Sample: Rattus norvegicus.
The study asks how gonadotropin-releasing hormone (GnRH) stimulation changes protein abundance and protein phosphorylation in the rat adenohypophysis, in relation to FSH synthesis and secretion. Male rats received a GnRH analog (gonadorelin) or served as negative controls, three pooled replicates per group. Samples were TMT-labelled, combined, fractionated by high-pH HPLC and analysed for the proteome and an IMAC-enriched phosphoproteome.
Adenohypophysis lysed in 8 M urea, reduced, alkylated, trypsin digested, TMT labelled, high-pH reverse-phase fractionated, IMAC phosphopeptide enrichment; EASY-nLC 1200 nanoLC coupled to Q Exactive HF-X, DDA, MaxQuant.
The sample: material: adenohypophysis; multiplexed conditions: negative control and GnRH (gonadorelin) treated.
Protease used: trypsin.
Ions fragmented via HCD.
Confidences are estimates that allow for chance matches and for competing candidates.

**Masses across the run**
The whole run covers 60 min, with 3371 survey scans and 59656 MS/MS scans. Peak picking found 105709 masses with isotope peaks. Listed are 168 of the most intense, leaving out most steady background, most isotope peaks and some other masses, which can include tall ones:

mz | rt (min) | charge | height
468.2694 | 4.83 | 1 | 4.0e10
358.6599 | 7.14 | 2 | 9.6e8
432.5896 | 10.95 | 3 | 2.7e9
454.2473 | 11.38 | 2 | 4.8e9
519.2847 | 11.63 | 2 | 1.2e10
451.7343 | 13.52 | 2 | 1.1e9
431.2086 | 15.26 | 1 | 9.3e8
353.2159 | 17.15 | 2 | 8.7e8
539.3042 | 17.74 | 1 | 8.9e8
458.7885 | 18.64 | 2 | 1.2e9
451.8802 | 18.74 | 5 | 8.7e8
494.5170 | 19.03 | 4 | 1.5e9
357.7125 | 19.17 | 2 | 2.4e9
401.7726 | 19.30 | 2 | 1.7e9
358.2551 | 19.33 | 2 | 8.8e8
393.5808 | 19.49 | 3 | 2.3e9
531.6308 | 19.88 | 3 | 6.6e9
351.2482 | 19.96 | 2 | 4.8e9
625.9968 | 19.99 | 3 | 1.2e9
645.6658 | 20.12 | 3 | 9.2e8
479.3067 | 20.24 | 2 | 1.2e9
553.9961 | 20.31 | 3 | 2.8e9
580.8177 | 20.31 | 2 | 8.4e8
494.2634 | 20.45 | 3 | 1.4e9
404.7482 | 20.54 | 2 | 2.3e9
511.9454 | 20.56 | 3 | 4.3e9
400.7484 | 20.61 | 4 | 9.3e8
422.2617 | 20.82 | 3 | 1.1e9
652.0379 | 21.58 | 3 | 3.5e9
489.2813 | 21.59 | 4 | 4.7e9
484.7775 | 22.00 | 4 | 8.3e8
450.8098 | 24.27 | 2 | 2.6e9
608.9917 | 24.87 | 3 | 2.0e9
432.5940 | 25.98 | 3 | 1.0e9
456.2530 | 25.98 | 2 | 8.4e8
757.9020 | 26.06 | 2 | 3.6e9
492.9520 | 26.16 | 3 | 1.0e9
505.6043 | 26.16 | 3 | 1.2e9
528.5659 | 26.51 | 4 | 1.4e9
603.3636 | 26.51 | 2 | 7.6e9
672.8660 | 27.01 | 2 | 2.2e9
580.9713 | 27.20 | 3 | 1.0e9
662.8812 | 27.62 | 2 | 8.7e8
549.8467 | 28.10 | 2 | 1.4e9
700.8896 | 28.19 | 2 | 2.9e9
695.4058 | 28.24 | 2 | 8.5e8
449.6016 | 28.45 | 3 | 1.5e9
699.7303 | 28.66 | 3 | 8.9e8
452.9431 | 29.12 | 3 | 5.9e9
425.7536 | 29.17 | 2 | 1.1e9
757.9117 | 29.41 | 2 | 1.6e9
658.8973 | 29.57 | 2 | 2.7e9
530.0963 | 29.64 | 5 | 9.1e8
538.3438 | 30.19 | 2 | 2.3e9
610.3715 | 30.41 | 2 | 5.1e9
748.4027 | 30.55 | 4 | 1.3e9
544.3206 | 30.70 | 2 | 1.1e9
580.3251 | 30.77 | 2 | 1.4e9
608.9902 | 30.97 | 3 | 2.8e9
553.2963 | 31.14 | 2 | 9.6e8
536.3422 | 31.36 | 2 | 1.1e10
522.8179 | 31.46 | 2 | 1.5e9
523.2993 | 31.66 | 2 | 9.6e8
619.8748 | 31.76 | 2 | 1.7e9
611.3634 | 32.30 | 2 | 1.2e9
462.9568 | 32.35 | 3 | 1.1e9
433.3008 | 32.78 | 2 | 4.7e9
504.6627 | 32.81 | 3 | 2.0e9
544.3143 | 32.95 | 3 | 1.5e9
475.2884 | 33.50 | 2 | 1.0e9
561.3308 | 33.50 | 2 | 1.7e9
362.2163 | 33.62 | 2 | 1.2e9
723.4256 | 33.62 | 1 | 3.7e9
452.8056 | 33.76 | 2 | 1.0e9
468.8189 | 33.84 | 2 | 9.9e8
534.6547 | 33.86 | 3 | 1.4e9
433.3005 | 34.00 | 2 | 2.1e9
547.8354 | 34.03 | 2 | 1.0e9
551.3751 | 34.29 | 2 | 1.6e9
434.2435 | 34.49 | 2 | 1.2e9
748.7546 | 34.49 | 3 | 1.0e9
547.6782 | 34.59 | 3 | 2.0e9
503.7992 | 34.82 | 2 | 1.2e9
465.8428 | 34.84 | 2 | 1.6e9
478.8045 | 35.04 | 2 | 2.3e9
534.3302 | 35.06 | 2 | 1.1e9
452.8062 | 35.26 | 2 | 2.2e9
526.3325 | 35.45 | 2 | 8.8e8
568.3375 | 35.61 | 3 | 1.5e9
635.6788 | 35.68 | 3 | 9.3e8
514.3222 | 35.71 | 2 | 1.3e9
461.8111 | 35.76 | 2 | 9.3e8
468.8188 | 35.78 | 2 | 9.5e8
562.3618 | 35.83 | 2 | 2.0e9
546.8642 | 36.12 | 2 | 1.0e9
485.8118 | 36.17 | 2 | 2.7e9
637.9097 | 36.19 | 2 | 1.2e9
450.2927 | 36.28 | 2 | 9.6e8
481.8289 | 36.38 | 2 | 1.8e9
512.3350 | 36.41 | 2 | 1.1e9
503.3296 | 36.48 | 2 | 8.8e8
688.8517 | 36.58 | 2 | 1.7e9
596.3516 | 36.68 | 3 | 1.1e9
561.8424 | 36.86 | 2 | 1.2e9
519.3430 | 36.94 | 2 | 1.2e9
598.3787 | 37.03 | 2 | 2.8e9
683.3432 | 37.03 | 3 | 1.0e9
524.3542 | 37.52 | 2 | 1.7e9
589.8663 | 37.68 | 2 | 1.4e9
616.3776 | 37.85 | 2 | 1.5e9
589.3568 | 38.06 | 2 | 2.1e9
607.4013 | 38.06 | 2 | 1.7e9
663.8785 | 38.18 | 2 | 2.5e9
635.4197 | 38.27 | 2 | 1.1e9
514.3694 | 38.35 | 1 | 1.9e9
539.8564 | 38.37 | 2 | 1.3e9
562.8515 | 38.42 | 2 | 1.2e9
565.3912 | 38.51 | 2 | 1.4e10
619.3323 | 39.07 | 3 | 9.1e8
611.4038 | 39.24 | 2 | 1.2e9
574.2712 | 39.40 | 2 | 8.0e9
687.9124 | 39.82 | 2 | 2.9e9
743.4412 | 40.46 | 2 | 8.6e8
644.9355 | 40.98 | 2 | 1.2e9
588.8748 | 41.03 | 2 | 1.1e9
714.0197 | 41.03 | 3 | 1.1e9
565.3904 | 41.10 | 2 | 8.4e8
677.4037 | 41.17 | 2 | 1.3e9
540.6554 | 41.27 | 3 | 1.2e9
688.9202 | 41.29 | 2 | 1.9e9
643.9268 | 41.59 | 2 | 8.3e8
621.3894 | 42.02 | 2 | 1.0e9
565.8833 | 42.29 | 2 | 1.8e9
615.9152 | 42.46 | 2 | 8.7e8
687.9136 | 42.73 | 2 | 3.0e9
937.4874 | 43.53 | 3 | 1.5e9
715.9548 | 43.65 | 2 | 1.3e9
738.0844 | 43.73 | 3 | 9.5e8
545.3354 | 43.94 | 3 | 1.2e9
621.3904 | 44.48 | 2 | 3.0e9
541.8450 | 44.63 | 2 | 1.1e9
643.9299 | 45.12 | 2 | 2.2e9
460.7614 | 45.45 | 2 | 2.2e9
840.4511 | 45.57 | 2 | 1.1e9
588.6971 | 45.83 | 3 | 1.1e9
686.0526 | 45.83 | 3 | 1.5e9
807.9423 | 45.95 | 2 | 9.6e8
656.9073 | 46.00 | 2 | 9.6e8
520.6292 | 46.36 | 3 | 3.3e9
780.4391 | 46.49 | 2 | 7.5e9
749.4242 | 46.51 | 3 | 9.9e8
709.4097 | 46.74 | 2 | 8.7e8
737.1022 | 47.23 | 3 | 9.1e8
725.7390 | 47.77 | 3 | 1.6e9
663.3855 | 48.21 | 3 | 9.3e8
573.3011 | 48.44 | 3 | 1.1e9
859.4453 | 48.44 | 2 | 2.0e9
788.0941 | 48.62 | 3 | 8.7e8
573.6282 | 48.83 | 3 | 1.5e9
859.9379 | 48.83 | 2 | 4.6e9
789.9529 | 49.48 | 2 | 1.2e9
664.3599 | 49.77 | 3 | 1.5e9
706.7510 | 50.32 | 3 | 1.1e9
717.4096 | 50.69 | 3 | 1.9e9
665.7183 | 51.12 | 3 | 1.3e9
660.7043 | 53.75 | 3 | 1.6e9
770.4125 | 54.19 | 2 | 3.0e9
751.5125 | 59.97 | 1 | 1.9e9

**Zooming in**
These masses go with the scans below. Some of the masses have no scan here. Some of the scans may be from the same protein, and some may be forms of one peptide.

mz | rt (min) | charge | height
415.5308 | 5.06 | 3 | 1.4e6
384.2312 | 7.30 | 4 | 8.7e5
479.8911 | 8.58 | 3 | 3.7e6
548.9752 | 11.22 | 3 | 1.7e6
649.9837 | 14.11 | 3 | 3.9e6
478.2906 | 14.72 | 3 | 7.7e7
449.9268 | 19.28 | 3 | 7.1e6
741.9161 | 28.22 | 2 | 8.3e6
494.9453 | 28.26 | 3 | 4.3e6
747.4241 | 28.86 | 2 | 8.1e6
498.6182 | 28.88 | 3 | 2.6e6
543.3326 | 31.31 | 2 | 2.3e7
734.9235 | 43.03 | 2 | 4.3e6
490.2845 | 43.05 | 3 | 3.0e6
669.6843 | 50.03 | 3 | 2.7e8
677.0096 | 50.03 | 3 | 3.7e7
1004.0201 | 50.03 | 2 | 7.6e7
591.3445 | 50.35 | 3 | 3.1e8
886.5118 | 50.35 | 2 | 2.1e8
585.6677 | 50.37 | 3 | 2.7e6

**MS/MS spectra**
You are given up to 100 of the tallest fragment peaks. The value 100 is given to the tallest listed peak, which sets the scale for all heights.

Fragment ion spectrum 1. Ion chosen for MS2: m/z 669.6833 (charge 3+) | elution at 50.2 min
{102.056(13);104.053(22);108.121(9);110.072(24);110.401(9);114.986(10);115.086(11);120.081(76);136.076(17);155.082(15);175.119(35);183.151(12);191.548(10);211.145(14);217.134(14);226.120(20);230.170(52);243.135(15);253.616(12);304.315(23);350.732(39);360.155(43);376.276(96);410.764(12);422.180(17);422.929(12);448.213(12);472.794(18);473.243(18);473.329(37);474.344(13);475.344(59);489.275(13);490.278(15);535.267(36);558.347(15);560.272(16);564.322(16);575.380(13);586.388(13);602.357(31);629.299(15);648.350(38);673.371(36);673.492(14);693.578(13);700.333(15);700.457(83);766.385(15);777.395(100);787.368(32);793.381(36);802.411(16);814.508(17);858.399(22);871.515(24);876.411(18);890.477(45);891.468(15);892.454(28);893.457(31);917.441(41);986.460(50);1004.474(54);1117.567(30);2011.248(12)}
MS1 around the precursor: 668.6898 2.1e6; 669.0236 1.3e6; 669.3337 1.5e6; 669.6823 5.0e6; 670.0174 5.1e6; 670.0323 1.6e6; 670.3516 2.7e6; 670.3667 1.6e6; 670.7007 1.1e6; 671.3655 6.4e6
Interpretation: (+229.16)-GLGTDEDSLIEIIC(+57.02)SR - almost certain
Fragment matches: {"102.056": "immonium E", "175.119": "y1", "230.170": "cleaved tag", "422.180": "y3", "535.267": "y4", "558.347": "b4", "648.350": "y5", "673.371": "b5", "777.395": "y6", "802.411": "b6", "890.477": "y7", "917.441": "b7", "986.460": "b8-H2O", "1004.474": "b8", "1117.567": "b9"}

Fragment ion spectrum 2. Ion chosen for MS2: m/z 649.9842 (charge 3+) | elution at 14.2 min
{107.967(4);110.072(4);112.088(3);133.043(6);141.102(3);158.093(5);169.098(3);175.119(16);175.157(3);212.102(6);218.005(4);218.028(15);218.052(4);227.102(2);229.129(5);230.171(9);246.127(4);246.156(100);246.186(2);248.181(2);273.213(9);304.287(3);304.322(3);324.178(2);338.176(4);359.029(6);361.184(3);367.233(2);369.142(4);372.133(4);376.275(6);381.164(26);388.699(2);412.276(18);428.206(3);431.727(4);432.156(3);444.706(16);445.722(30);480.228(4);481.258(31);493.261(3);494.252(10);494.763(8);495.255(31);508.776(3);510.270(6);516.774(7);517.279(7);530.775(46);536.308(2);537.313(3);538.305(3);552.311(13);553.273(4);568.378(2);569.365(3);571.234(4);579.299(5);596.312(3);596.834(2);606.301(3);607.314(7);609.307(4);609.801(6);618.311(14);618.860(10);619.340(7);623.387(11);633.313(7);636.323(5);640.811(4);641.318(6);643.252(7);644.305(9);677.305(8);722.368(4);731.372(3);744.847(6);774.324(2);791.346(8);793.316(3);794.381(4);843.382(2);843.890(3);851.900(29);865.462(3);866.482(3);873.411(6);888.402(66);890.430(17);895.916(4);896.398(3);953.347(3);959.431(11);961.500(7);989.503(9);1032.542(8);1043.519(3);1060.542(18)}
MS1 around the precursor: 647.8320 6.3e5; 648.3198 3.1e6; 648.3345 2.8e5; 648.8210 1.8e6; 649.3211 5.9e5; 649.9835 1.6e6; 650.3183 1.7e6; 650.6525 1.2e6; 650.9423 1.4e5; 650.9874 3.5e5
Interpretation: (+229.16)-RC(+57.02)ETNVAPNC(+57.02)GVDAR - almost certain
Fragment matches: {"112.088": "immonium R-NH3", "133.043": "immonium C(cam)", "141.102": "internal AP-CO", "158.093": "y1-NH3", "169.098": "internal AP", "175.119": "y1", "212.102": "internal PN", "229.129": "y2-NH3", "230.171": "cleaved tag", "246.156": "y2", "338.176": "b3^2", "361.184": "y3", "372.133": "internal PNC(+57.02)", "388.699": "b4^2", "432.156": "internal C(+57.02)GVD", "444.706": "y8^2", "445.722": "b5^2", "480.228": "y9^2", "495.255": "b6^2", "517.279": "y5", "530.775": "b7^2", "579.299": "b8^2", "636.323": "b9^2", "643.252": "internal PNC(+57.02)GVD", "644.305": "p-NH3^3", "677.305": "y6", "744.847": "b11^2", "774.324": "y7-NH3", "791.346": "y7", "794.381": "b12^2", "843.382": "b13-NH3^2", "843.890": "b13-NH3^2 M+1", "851.900": "b13^2", "873.411": "b5-NH3", "888.402": "y8", "890.430": "b5", "959.431": "y9", "989.503": "b6", "1032.542": "a7", "1043.519": "b7-NH3", "1060.542": "b7"}

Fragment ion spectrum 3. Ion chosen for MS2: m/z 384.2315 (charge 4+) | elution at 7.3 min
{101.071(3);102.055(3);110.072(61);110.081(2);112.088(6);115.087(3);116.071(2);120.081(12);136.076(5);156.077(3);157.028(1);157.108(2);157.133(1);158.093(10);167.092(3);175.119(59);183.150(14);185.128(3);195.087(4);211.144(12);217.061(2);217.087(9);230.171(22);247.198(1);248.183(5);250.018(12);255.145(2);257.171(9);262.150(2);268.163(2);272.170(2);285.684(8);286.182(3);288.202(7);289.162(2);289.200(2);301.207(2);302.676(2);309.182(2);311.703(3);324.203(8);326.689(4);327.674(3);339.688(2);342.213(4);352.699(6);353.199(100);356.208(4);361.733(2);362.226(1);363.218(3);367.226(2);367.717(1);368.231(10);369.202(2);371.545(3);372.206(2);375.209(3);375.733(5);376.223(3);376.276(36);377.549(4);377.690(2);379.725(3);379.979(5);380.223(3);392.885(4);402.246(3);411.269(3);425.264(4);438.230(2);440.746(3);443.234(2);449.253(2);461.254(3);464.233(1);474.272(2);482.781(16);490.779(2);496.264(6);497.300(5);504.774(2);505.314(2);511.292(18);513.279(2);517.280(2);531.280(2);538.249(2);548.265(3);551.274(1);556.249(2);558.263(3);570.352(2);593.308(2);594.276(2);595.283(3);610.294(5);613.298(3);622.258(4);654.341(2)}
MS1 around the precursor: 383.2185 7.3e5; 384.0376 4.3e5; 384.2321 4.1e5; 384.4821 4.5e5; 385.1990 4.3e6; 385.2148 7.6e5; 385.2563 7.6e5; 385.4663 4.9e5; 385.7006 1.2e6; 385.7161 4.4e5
Interpretation: (+229.16)-RVHQVN(+0.98)GHK(+229.16) - highly likely
Fragment matches: {"101.071": "immonium Q", "110.072": "immonium H", "112.088": "immonium R-NH3", "230.171": "cleaved tag", "257.171": "y2^2", "285.684": "y3^2", "311.703": "b3^2", "375.733": "b4^2", "376.276": "y1", "379.725": "p-H2O^4", "379.979": "p-NH3^4", "425.264": "b5^2", "474.272": "b6-NH3^2", "482.781": "b6^2", "511.292": "b7^2", "570.352": "y3"}

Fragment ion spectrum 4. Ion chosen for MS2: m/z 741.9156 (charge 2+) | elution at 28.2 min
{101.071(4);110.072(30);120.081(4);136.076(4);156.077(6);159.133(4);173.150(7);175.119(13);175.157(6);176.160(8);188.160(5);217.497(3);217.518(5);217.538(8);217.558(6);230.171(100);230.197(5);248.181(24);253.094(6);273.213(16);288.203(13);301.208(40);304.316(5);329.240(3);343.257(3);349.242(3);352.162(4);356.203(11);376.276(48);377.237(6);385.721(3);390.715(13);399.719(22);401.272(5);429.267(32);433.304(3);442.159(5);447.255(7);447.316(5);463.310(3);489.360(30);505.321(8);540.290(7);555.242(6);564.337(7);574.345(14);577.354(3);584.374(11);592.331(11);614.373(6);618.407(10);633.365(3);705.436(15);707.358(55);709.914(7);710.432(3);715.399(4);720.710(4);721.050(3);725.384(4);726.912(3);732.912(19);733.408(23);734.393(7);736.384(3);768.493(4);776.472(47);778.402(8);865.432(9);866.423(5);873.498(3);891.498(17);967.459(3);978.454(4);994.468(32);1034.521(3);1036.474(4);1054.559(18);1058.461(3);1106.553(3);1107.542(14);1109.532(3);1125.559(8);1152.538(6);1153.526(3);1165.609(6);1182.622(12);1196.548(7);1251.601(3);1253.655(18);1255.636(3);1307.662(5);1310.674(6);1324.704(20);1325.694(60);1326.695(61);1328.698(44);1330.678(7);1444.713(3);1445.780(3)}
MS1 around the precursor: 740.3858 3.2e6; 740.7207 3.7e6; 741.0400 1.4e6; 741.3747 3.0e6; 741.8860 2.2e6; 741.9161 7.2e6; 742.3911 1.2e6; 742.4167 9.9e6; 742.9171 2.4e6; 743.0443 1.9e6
Interpretation: (+229.16)-AQYDASELK(+229.16) - almost certain
Fragment matches: {"101.071": "immonium Q", "136.076": "immonium Y", "230.171": "cleaved tag", "273.213": "a1", "301.208": "b1", "376.276": "y1", "401.272": "a2", "429.267": "b2", "489.360": "y2", "564.337": "a3", "592.331": "b3", "618.407": "y3", "705.436": "y4", "707.358": "b4", "732.912": "p-H2O^2", "733.408": "p-NH3^2", "776.472": "y5", "778.402": "b5", "865.432": "b6", "891.498": "y6", "994.468": "b7", "1054.559": "y7", "1182.622": "y8"}

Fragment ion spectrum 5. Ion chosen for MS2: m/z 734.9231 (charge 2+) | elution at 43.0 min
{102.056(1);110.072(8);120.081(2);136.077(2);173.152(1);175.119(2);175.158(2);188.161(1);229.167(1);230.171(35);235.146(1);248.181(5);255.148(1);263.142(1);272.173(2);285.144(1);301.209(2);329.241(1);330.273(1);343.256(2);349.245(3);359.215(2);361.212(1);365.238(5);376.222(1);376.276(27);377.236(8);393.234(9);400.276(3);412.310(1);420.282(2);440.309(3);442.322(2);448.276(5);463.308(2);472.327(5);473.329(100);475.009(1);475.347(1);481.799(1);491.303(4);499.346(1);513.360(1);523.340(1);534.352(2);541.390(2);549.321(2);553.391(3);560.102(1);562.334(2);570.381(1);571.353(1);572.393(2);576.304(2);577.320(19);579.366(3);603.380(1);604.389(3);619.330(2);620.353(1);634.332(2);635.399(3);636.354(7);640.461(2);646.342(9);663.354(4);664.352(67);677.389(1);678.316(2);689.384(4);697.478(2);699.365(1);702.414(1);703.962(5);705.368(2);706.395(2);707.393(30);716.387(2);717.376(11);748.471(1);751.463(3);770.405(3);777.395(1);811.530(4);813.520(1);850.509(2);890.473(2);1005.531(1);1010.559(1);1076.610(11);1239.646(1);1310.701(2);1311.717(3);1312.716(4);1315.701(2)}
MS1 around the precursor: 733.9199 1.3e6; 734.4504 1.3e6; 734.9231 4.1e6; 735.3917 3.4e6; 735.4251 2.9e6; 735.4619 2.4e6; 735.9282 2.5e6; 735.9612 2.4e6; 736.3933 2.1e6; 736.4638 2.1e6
Interpretation: (+229.16)-YPEASLPPLPR - highly likely
Fragment matches: {"102.056": "immonium E", "136.077": "immonium Y", "175.119": "y1", "230.171": "cleaved tag", "255.148": "y2-NH3", "272.173": "y2", "365.238": "a1", "393.234": "b1", "562.334": "y5-NH3", "579.366": "y5", "619.330": "b3", "777.395": "b5", "850.509": "y8", "890.473": "b6", "1076.610": "y10"}

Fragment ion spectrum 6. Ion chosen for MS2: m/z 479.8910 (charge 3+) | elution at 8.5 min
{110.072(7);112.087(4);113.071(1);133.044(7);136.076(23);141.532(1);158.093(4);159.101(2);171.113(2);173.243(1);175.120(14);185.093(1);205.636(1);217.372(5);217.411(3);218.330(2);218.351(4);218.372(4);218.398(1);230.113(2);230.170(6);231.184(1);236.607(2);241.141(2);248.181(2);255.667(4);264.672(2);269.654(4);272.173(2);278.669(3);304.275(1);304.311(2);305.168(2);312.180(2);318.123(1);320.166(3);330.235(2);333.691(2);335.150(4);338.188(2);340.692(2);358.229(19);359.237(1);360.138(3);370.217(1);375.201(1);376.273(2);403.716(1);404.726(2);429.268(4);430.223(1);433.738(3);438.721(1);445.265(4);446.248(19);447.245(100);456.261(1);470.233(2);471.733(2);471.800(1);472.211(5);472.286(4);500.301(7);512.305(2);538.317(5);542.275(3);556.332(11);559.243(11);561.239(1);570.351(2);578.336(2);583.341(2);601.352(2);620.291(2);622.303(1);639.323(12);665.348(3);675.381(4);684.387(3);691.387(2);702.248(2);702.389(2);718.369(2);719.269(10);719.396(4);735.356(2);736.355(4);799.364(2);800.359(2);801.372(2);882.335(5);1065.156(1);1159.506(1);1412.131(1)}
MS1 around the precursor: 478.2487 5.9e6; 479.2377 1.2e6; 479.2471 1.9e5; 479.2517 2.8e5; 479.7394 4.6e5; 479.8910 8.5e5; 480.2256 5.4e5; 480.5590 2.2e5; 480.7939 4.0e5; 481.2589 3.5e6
Interpretation: (+229.16)-QPTYC(+57.02)SHC(+57.02)R - almost certain
Fragment matches: {"110.072": "immonium H", "112.087": "immonium R-NH3", "133.044": "immonium C(cam)", "136.076": "immonium Y", "158.093": "y1-NH3", "175.120": "y1", "230.170": "cleaved tag", "236.607": "y3^2", "318.123": "y2-NH3", "330.235": "a1", "335.150": "y2", "358.229": "b1", "360.138": "y5^2", "472.211": "y3", "538.317": "b3-H2O", "556.332": "b3", "559.243": "y4", "702.248": "y5-NH3", "719.269": "y5", "719.396": "b4", "882.335": "y6"}

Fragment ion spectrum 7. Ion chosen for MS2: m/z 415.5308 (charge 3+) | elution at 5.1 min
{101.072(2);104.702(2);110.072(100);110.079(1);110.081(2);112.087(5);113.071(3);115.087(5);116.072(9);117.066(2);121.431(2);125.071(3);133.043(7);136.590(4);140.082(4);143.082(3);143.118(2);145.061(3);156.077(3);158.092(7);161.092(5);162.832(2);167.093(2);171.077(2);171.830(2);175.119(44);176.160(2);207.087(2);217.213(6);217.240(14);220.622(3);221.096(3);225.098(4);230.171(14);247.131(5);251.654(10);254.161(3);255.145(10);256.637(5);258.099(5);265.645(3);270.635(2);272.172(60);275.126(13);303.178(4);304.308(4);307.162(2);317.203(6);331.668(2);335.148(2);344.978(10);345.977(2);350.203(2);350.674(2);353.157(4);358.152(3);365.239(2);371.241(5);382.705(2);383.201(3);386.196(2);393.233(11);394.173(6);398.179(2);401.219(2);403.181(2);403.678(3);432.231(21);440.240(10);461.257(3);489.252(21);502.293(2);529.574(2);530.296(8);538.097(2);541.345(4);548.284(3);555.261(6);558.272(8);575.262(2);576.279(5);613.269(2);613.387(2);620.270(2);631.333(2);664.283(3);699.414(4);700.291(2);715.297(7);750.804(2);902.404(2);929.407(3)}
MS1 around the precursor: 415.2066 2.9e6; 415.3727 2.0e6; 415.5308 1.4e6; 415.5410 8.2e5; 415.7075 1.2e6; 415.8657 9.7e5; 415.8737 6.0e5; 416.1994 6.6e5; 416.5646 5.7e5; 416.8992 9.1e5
Interpretation: (+229.16)-YHC(+57.02)DHQR - almost certain
Fragment matches: {"101.072": "immonium Q", "110.072": "immonium H", "112.087": "immonium R-NH3", "133.043": "immonium C(cam)", "158.092": "y1-NH3", "175.119": "y1", "220.622": "y3^2", "230.171": "cleaved tag", "265.645": "b2^2", "303.178": "y2", "358.152": "y5^2", "365.239": "a1", "393.233": "b1", "394.173": "b4-H2O^2", "403.181": "b4^2", "440.240": "y3", "502.293": "a2", "530.296": "b2", "555.261": "y4", "715.297": "y5"}

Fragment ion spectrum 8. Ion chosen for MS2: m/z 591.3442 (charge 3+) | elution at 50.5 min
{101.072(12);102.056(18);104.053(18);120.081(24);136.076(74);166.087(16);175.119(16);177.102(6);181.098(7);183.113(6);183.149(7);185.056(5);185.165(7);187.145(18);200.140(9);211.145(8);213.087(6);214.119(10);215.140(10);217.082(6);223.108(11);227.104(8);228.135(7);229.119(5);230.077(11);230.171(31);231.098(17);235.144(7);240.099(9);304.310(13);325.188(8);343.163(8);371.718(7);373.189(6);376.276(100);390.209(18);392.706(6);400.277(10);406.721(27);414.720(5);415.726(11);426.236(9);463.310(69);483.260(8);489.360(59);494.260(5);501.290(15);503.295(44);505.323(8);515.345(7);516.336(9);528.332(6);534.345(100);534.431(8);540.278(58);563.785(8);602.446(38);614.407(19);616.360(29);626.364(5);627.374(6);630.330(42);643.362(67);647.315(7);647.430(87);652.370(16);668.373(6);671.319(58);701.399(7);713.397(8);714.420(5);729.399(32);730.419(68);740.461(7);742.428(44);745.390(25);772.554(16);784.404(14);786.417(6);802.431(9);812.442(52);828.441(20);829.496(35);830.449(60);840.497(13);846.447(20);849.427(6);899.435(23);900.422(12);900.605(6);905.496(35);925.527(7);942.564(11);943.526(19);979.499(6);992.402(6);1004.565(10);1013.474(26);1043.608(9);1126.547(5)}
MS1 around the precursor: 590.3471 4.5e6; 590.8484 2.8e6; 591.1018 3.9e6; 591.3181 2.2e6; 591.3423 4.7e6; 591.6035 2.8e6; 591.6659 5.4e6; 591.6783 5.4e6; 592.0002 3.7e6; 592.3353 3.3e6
Interpretation: (+229.16)-GVDEVTIVNILTNR - almost certain
Fragment matches: {"102.056": "immonium E", "175.119": "y1", "230.171": "cleaved tag", "373.189": "y3-NH3", "390.209": "y3", "501.290": "b3", "503.295": "y4", "627.374": "y11-H2O^2", "630.330": "b4", "701.399": "a5", "713.397": "y6-NH3", "729.399": "b5", "730.419": "y6", "812.442": "b6-H2O", "829.496": "y7", "830.449": "b6", "925.527": "b7-H2O", "942.564": "y8", "943.526": "b7", "1043.608": "y9"}

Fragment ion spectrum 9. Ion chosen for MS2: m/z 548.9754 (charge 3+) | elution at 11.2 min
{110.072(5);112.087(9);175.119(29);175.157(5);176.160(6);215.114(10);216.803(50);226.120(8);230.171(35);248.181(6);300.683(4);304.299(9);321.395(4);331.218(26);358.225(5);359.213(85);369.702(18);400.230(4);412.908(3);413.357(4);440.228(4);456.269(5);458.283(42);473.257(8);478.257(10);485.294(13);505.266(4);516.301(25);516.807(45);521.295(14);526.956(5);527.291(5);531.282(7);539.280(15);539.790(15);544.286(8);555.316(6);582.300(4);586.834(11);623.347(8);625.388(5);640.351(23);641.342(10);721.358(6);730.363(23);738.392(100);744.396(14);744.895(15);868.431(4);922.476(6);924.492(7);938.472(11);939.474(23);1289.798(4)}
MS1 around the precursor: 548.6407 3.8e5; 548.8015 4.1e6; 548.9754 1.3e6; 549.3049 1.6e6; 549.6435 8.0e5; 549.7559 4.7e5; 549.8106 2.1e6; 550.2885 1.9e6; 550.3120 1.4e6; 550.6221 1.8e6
Interpretation: (+229.16)-QDAADTGK(+229.16)PQR - almost certain
Fragment matches: {"112.087": "immonium R-NH3", "175.119": "y1", "230.171": "cleaved tag", "358.225": "b1", "400.230": "y3", "458.283": "y6^2", "473.257": "b2", "516.301": "a3", "586.834": "y9^2", "623.347": "b8^2", "730.363": "b5"}

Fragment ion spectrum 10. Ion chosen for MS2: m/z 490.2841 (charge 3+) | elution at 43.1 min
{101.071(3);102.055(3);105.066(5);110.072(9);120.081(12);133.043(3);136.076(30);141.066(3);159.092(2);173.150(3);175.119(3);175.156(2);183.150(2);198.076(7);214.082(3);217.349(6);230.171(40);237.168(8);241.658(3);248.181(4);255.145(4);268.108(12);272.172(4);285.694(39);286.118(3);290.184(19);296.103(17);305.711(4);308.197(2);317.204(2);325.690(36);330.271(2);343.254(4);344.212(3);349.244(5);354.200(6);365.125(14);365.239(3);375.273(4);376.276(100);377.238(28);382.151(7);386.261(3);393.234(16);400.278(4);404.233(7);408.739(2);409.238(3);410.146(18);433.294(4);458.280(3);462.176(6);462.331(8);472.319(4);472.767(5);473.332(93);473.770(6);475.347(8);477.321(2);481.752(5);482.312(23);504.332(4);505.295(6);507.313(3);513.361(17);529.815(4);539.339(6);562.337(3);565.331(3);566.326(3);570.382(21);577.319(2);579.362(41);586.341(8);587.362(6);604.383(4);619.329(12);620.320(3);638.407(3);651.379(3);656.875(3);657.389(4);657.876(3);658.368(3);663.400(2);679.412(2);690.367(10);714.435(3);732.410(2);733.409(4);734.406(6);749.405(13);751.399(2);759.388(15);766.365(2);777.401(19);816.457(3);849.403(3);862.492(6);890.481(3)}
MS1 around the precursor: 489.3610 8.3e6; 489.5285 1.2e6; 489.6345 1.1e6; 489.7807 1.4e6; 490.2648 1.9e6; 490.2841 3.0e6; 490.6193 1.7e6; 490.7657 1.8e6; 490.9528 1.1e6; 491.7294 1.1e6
Same neutral mass as scan 5, in a different charge state and at about the same time. The peaks in common include that scan's b1, b3, b5, b6, y1, y2 and y5.
Interpretation: (+229.16)-YPEASLPPLPR - almost certain
Fragment matches: {"102.055": "immonium E", "136.076": "immonium Y", "175.119": "y1", "230.171": "cleaved tag", "241.658": "y4^2", "255.145": "y2-NH3", "272.172": "y2", "290.184": "y5^2", "308.197": "internal LPP", "365.239": "a1", "393.234": "b1", "482.312": "y4", "562.337": "y5-NH3", "579.362": "y5", "619.329": "b3", "690.367": "b4", "749.405": "a5", "759.388": "b5-H2O", "777.401": "b5", "862.492": "a6", "890.481": "b6"}

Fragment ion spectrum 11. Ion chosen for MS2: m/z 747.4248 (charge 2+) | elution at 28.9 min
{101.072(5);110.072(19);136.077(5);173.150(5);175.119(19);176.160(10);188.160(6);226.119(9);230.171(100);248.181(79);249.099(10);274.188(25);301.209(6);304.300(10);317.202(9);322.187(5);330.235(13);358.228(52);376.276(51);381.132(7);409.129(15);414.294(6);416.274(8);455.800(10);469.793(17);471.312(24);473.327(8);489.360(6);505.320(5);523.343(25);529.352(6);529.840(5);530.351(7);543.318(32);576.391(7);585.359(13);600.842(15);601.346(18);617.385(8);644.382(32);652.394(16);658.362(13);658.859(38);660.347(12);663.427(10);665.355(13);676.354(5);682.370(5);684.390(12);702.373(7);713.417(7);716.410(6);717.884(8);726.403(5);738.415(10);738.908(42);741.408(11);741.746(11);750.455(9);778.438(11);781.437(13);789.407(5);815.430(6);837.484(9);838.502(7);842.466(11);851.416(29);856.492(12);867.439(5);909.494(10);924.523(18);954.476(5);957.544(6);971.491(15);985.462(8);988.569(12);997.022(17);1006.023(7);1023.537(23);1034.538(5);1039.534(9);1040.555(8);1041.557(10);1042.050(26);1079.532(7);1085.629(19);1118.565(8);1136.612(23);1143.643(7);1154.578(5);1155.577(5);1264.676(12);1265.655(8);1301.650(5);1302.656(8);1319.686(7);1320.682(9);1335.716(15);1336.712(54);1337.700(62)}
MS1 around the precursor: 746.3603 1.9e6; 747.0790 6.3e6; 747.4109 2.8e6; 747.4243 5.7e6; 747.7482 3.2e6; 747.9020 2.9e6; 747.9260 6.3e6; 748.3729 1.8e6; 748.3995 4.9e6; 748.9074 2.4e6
Interpretation: (+229.16)-QINQEEFK(+229.16) - almost certain
Fragment matches: {"101.072": "immonium Q", "230.171": "cleaved tag", "330.235": "a1", "358.228": "b1", "376.276": "y1", "471.312": "b2", "523.343": "y2", "585.359": "b3", "652.394": "y3", "713.417": "b4", "738.415": "p-H2O^2", "738.908": "p-NH3^2", "781.437": "y4", "842.466": "b5", "909.494": "y5", "954.476": "b6-NH3", "971.491": "b6", "1023.537": "y6", "1118.565": "b7", "1136.612": "y7"}
Likely co-fragmented peptide: (+229.16)-SVIDYQTHFR/2 at m/z 747.90, with y1 175.119, y2 322.187, b2 416.274, b3 529.352, b4 644.382, y6 851.416, y8 1079.532, b9 1320.682

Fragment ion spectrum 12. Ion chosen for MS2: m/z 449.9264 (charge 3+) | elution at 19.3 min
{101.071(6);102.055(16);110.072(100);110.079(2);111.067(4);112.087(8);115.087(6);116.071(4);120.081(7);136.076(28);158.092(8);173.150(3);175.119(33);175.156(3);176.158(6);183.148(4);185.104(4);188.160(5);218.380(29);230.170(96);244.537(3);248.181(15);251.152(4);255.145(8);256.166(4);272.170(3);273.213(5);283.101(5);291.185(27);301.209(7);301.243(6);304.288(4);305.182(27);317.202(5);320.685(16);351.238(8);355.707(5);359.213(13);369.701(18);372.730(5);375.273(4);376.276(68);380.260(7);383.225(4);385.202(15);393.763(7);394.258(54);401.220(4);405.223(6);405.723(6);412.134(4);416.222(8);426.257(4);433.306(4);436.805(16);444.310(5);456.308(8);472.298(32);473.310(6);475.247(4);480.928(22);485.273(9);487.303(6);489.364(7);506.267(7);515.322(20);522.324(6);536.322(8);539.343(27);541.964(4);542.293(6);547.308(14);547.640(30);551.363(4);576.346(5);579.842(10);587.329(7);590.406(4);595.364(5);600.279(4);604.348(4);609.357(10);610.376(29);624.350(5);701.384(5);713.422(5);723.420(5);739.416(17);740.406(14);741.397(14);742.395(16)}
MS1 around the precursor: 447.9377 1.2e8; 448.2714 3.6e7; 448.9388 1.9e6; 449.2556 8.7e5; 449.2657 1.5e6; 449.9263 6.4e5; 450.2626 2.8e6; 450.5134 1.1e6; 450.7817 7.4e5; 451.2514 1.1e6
Interpretation: (+229.16)-ELHEAYK(+229.16) - almost certain
Fragment matches: {"102.055": "immonium E", "110.072": "immonium H", "136.076": "immonium Y", "230.170": "cleaved tag", "305.182": "b3^2", "359.213": "b1", "369.701": "b4^2", "376.276": "y1", "405.223": "b5^2", "405.723": "b5^2 M+1", "472.298": "b2", "539.343": "y2", "609.357": "b3", "610.376": "y3", "739.416": "y4"}

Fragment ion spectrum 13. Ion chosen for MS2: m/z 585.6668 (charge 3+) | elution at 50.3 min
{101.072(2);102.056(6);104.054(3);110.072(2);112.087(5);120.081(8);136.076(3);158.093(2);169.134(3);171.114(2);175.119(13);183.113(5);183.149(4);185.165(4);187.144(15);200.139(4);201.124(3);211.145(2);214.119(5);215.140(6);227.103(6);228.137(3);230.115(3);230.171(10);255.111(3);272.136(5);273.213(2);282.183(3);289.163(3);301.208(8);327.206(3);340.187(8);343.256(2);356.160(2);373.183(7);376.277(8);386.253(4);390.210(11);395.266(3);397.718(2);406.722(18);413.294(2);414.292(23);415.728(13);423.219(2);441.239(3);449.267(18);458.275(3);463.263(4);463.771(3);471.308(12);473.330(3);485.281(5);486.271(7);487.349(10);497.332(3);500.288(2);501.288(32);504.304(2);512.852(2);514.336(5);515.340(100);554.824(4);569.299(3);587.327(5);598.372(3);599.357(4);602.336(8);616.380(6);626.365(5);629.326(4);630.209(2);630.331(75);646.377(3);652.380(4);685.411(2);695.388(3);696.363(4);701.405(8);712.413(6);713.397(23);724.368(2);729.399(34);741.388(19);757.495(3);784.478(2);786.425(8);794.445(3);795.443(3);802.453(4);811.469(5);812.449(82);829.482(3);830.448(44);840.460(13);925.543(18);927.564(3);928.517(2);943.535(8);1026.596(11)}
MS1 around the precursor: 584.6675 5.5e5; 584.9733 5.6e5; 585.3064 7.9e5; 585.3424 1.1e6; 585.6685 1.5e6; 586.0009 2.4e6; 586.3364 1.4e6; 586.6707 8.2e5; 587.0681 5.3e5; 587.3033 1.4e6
Interpretation: unidentified

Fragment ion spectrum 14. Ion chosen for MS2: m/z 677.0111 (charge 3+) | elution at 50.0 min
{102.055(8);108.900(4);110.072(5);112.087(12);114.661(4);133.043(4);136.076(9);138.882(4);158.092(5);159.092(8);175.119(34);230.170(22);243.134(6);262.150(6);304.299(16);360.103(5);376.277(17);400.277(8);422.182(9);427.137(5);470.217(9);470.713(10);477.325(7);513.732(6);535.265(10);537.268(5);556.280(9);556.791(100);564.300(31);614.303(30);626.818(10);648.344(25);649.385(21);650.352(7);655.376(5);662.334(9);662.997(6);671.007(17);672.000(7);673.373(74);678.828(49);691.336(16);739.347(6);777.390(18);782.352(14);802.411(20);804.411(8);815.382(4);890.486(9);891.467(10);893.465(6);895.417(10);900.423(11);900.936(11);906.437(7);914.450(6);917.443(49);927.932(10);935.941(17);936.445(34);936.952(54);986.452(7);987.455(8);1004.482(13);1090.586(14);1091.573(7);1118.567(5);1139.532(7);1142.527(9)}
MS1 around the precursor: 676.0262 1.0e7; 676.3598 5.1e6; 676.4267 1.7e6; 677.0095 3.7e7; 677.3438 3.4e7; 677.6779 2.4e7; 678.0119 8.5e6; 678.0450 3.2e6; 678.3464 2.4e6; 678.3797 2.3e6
Interpretation: none found

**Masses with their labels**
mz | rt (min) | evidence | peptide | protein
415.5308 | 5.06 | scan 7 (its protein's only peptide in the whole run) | (+229.16)-YHC(+57.02)DHQR | R3hdm1 (rests on one peptide)
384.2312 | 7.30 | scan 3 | (+229.16)-RVHQVN(+0.98)GHK(+229.16) | Prkce (or a close relative)
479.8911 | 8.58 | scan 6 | (+229.16)-QPTYC(+57.02)SHC(+57.02)R | Prkce (or a close relative)
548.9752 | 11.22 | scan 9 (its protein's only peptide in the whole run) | (+229.16)-QDAADTGK(+229.16)PQR | Nalcn (rests on one peptide)
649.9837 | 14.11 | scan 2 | (+229.16)-RC(+57.02)ETNVAPNC(+57.02)GVDAR | Prkce
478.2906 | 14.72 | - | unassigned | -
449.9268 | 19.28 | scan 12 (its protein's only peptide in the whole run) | (+229.16)-ELHEAYK(+229.16) | Limch1 (rests on one peptide)
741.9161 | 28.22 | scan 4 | (+229.16)-AQYDASELK(+229.16) | Anxa2
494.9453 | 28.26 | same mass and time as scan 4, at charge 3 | (+229.16)-AQYDASELK(+229.16) | Anxa2
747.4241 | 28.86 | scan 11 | (+229.16)-QINQEEFK(+229.16) | Prkce
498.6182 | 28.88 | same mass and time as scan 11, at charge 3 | (+229.16)-QINQEEFK(+229.16) | Prkce
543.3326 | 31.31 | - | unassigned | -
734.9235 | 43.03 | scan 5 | (+229.16)-YPEASLPPLPR | HCLS1-binding protein 3 (A6HAL7)
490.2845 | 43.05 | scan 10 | (+229.16)-YPEASLPPLPR | HCLS1-binding protein 3 (A6HAL7)
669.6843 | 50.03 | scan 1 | (+229.16)-GLGTDEDSLIEIIC(+57.02)SR | Anxa2
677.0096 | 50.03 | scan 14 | unassigned | -
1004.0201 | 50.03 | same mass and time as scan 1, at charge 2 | (+229.16)-GLGTDEDSLIEIIC(+57.02)SR | Anxa2
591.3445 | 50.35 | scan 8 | (+229.16)-GVDEVTIVNILTNR | Anxa2
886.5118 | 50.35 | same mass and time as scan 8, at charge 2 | (+229.16)-GVDEVTIVNILTNR | Anxa2
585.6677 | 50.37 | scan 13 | unassigned | -

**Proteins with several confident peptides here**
- Scans 1, 4 and 8: 3 peptides of Annexin A2 (Anxa2, Q07936). These scans cover residues 50-63, 107-115 and 120-135 of its 339 residues.
- Scans 2, 3, 6 and 11: 4 peptides of Protein kinase C epsilon type (Prkce, P09216). These scans cover residues 163-171, 179-187, 283-297 and 719-726 of its 737 residues. 2 of the peptides could also come from a close relative.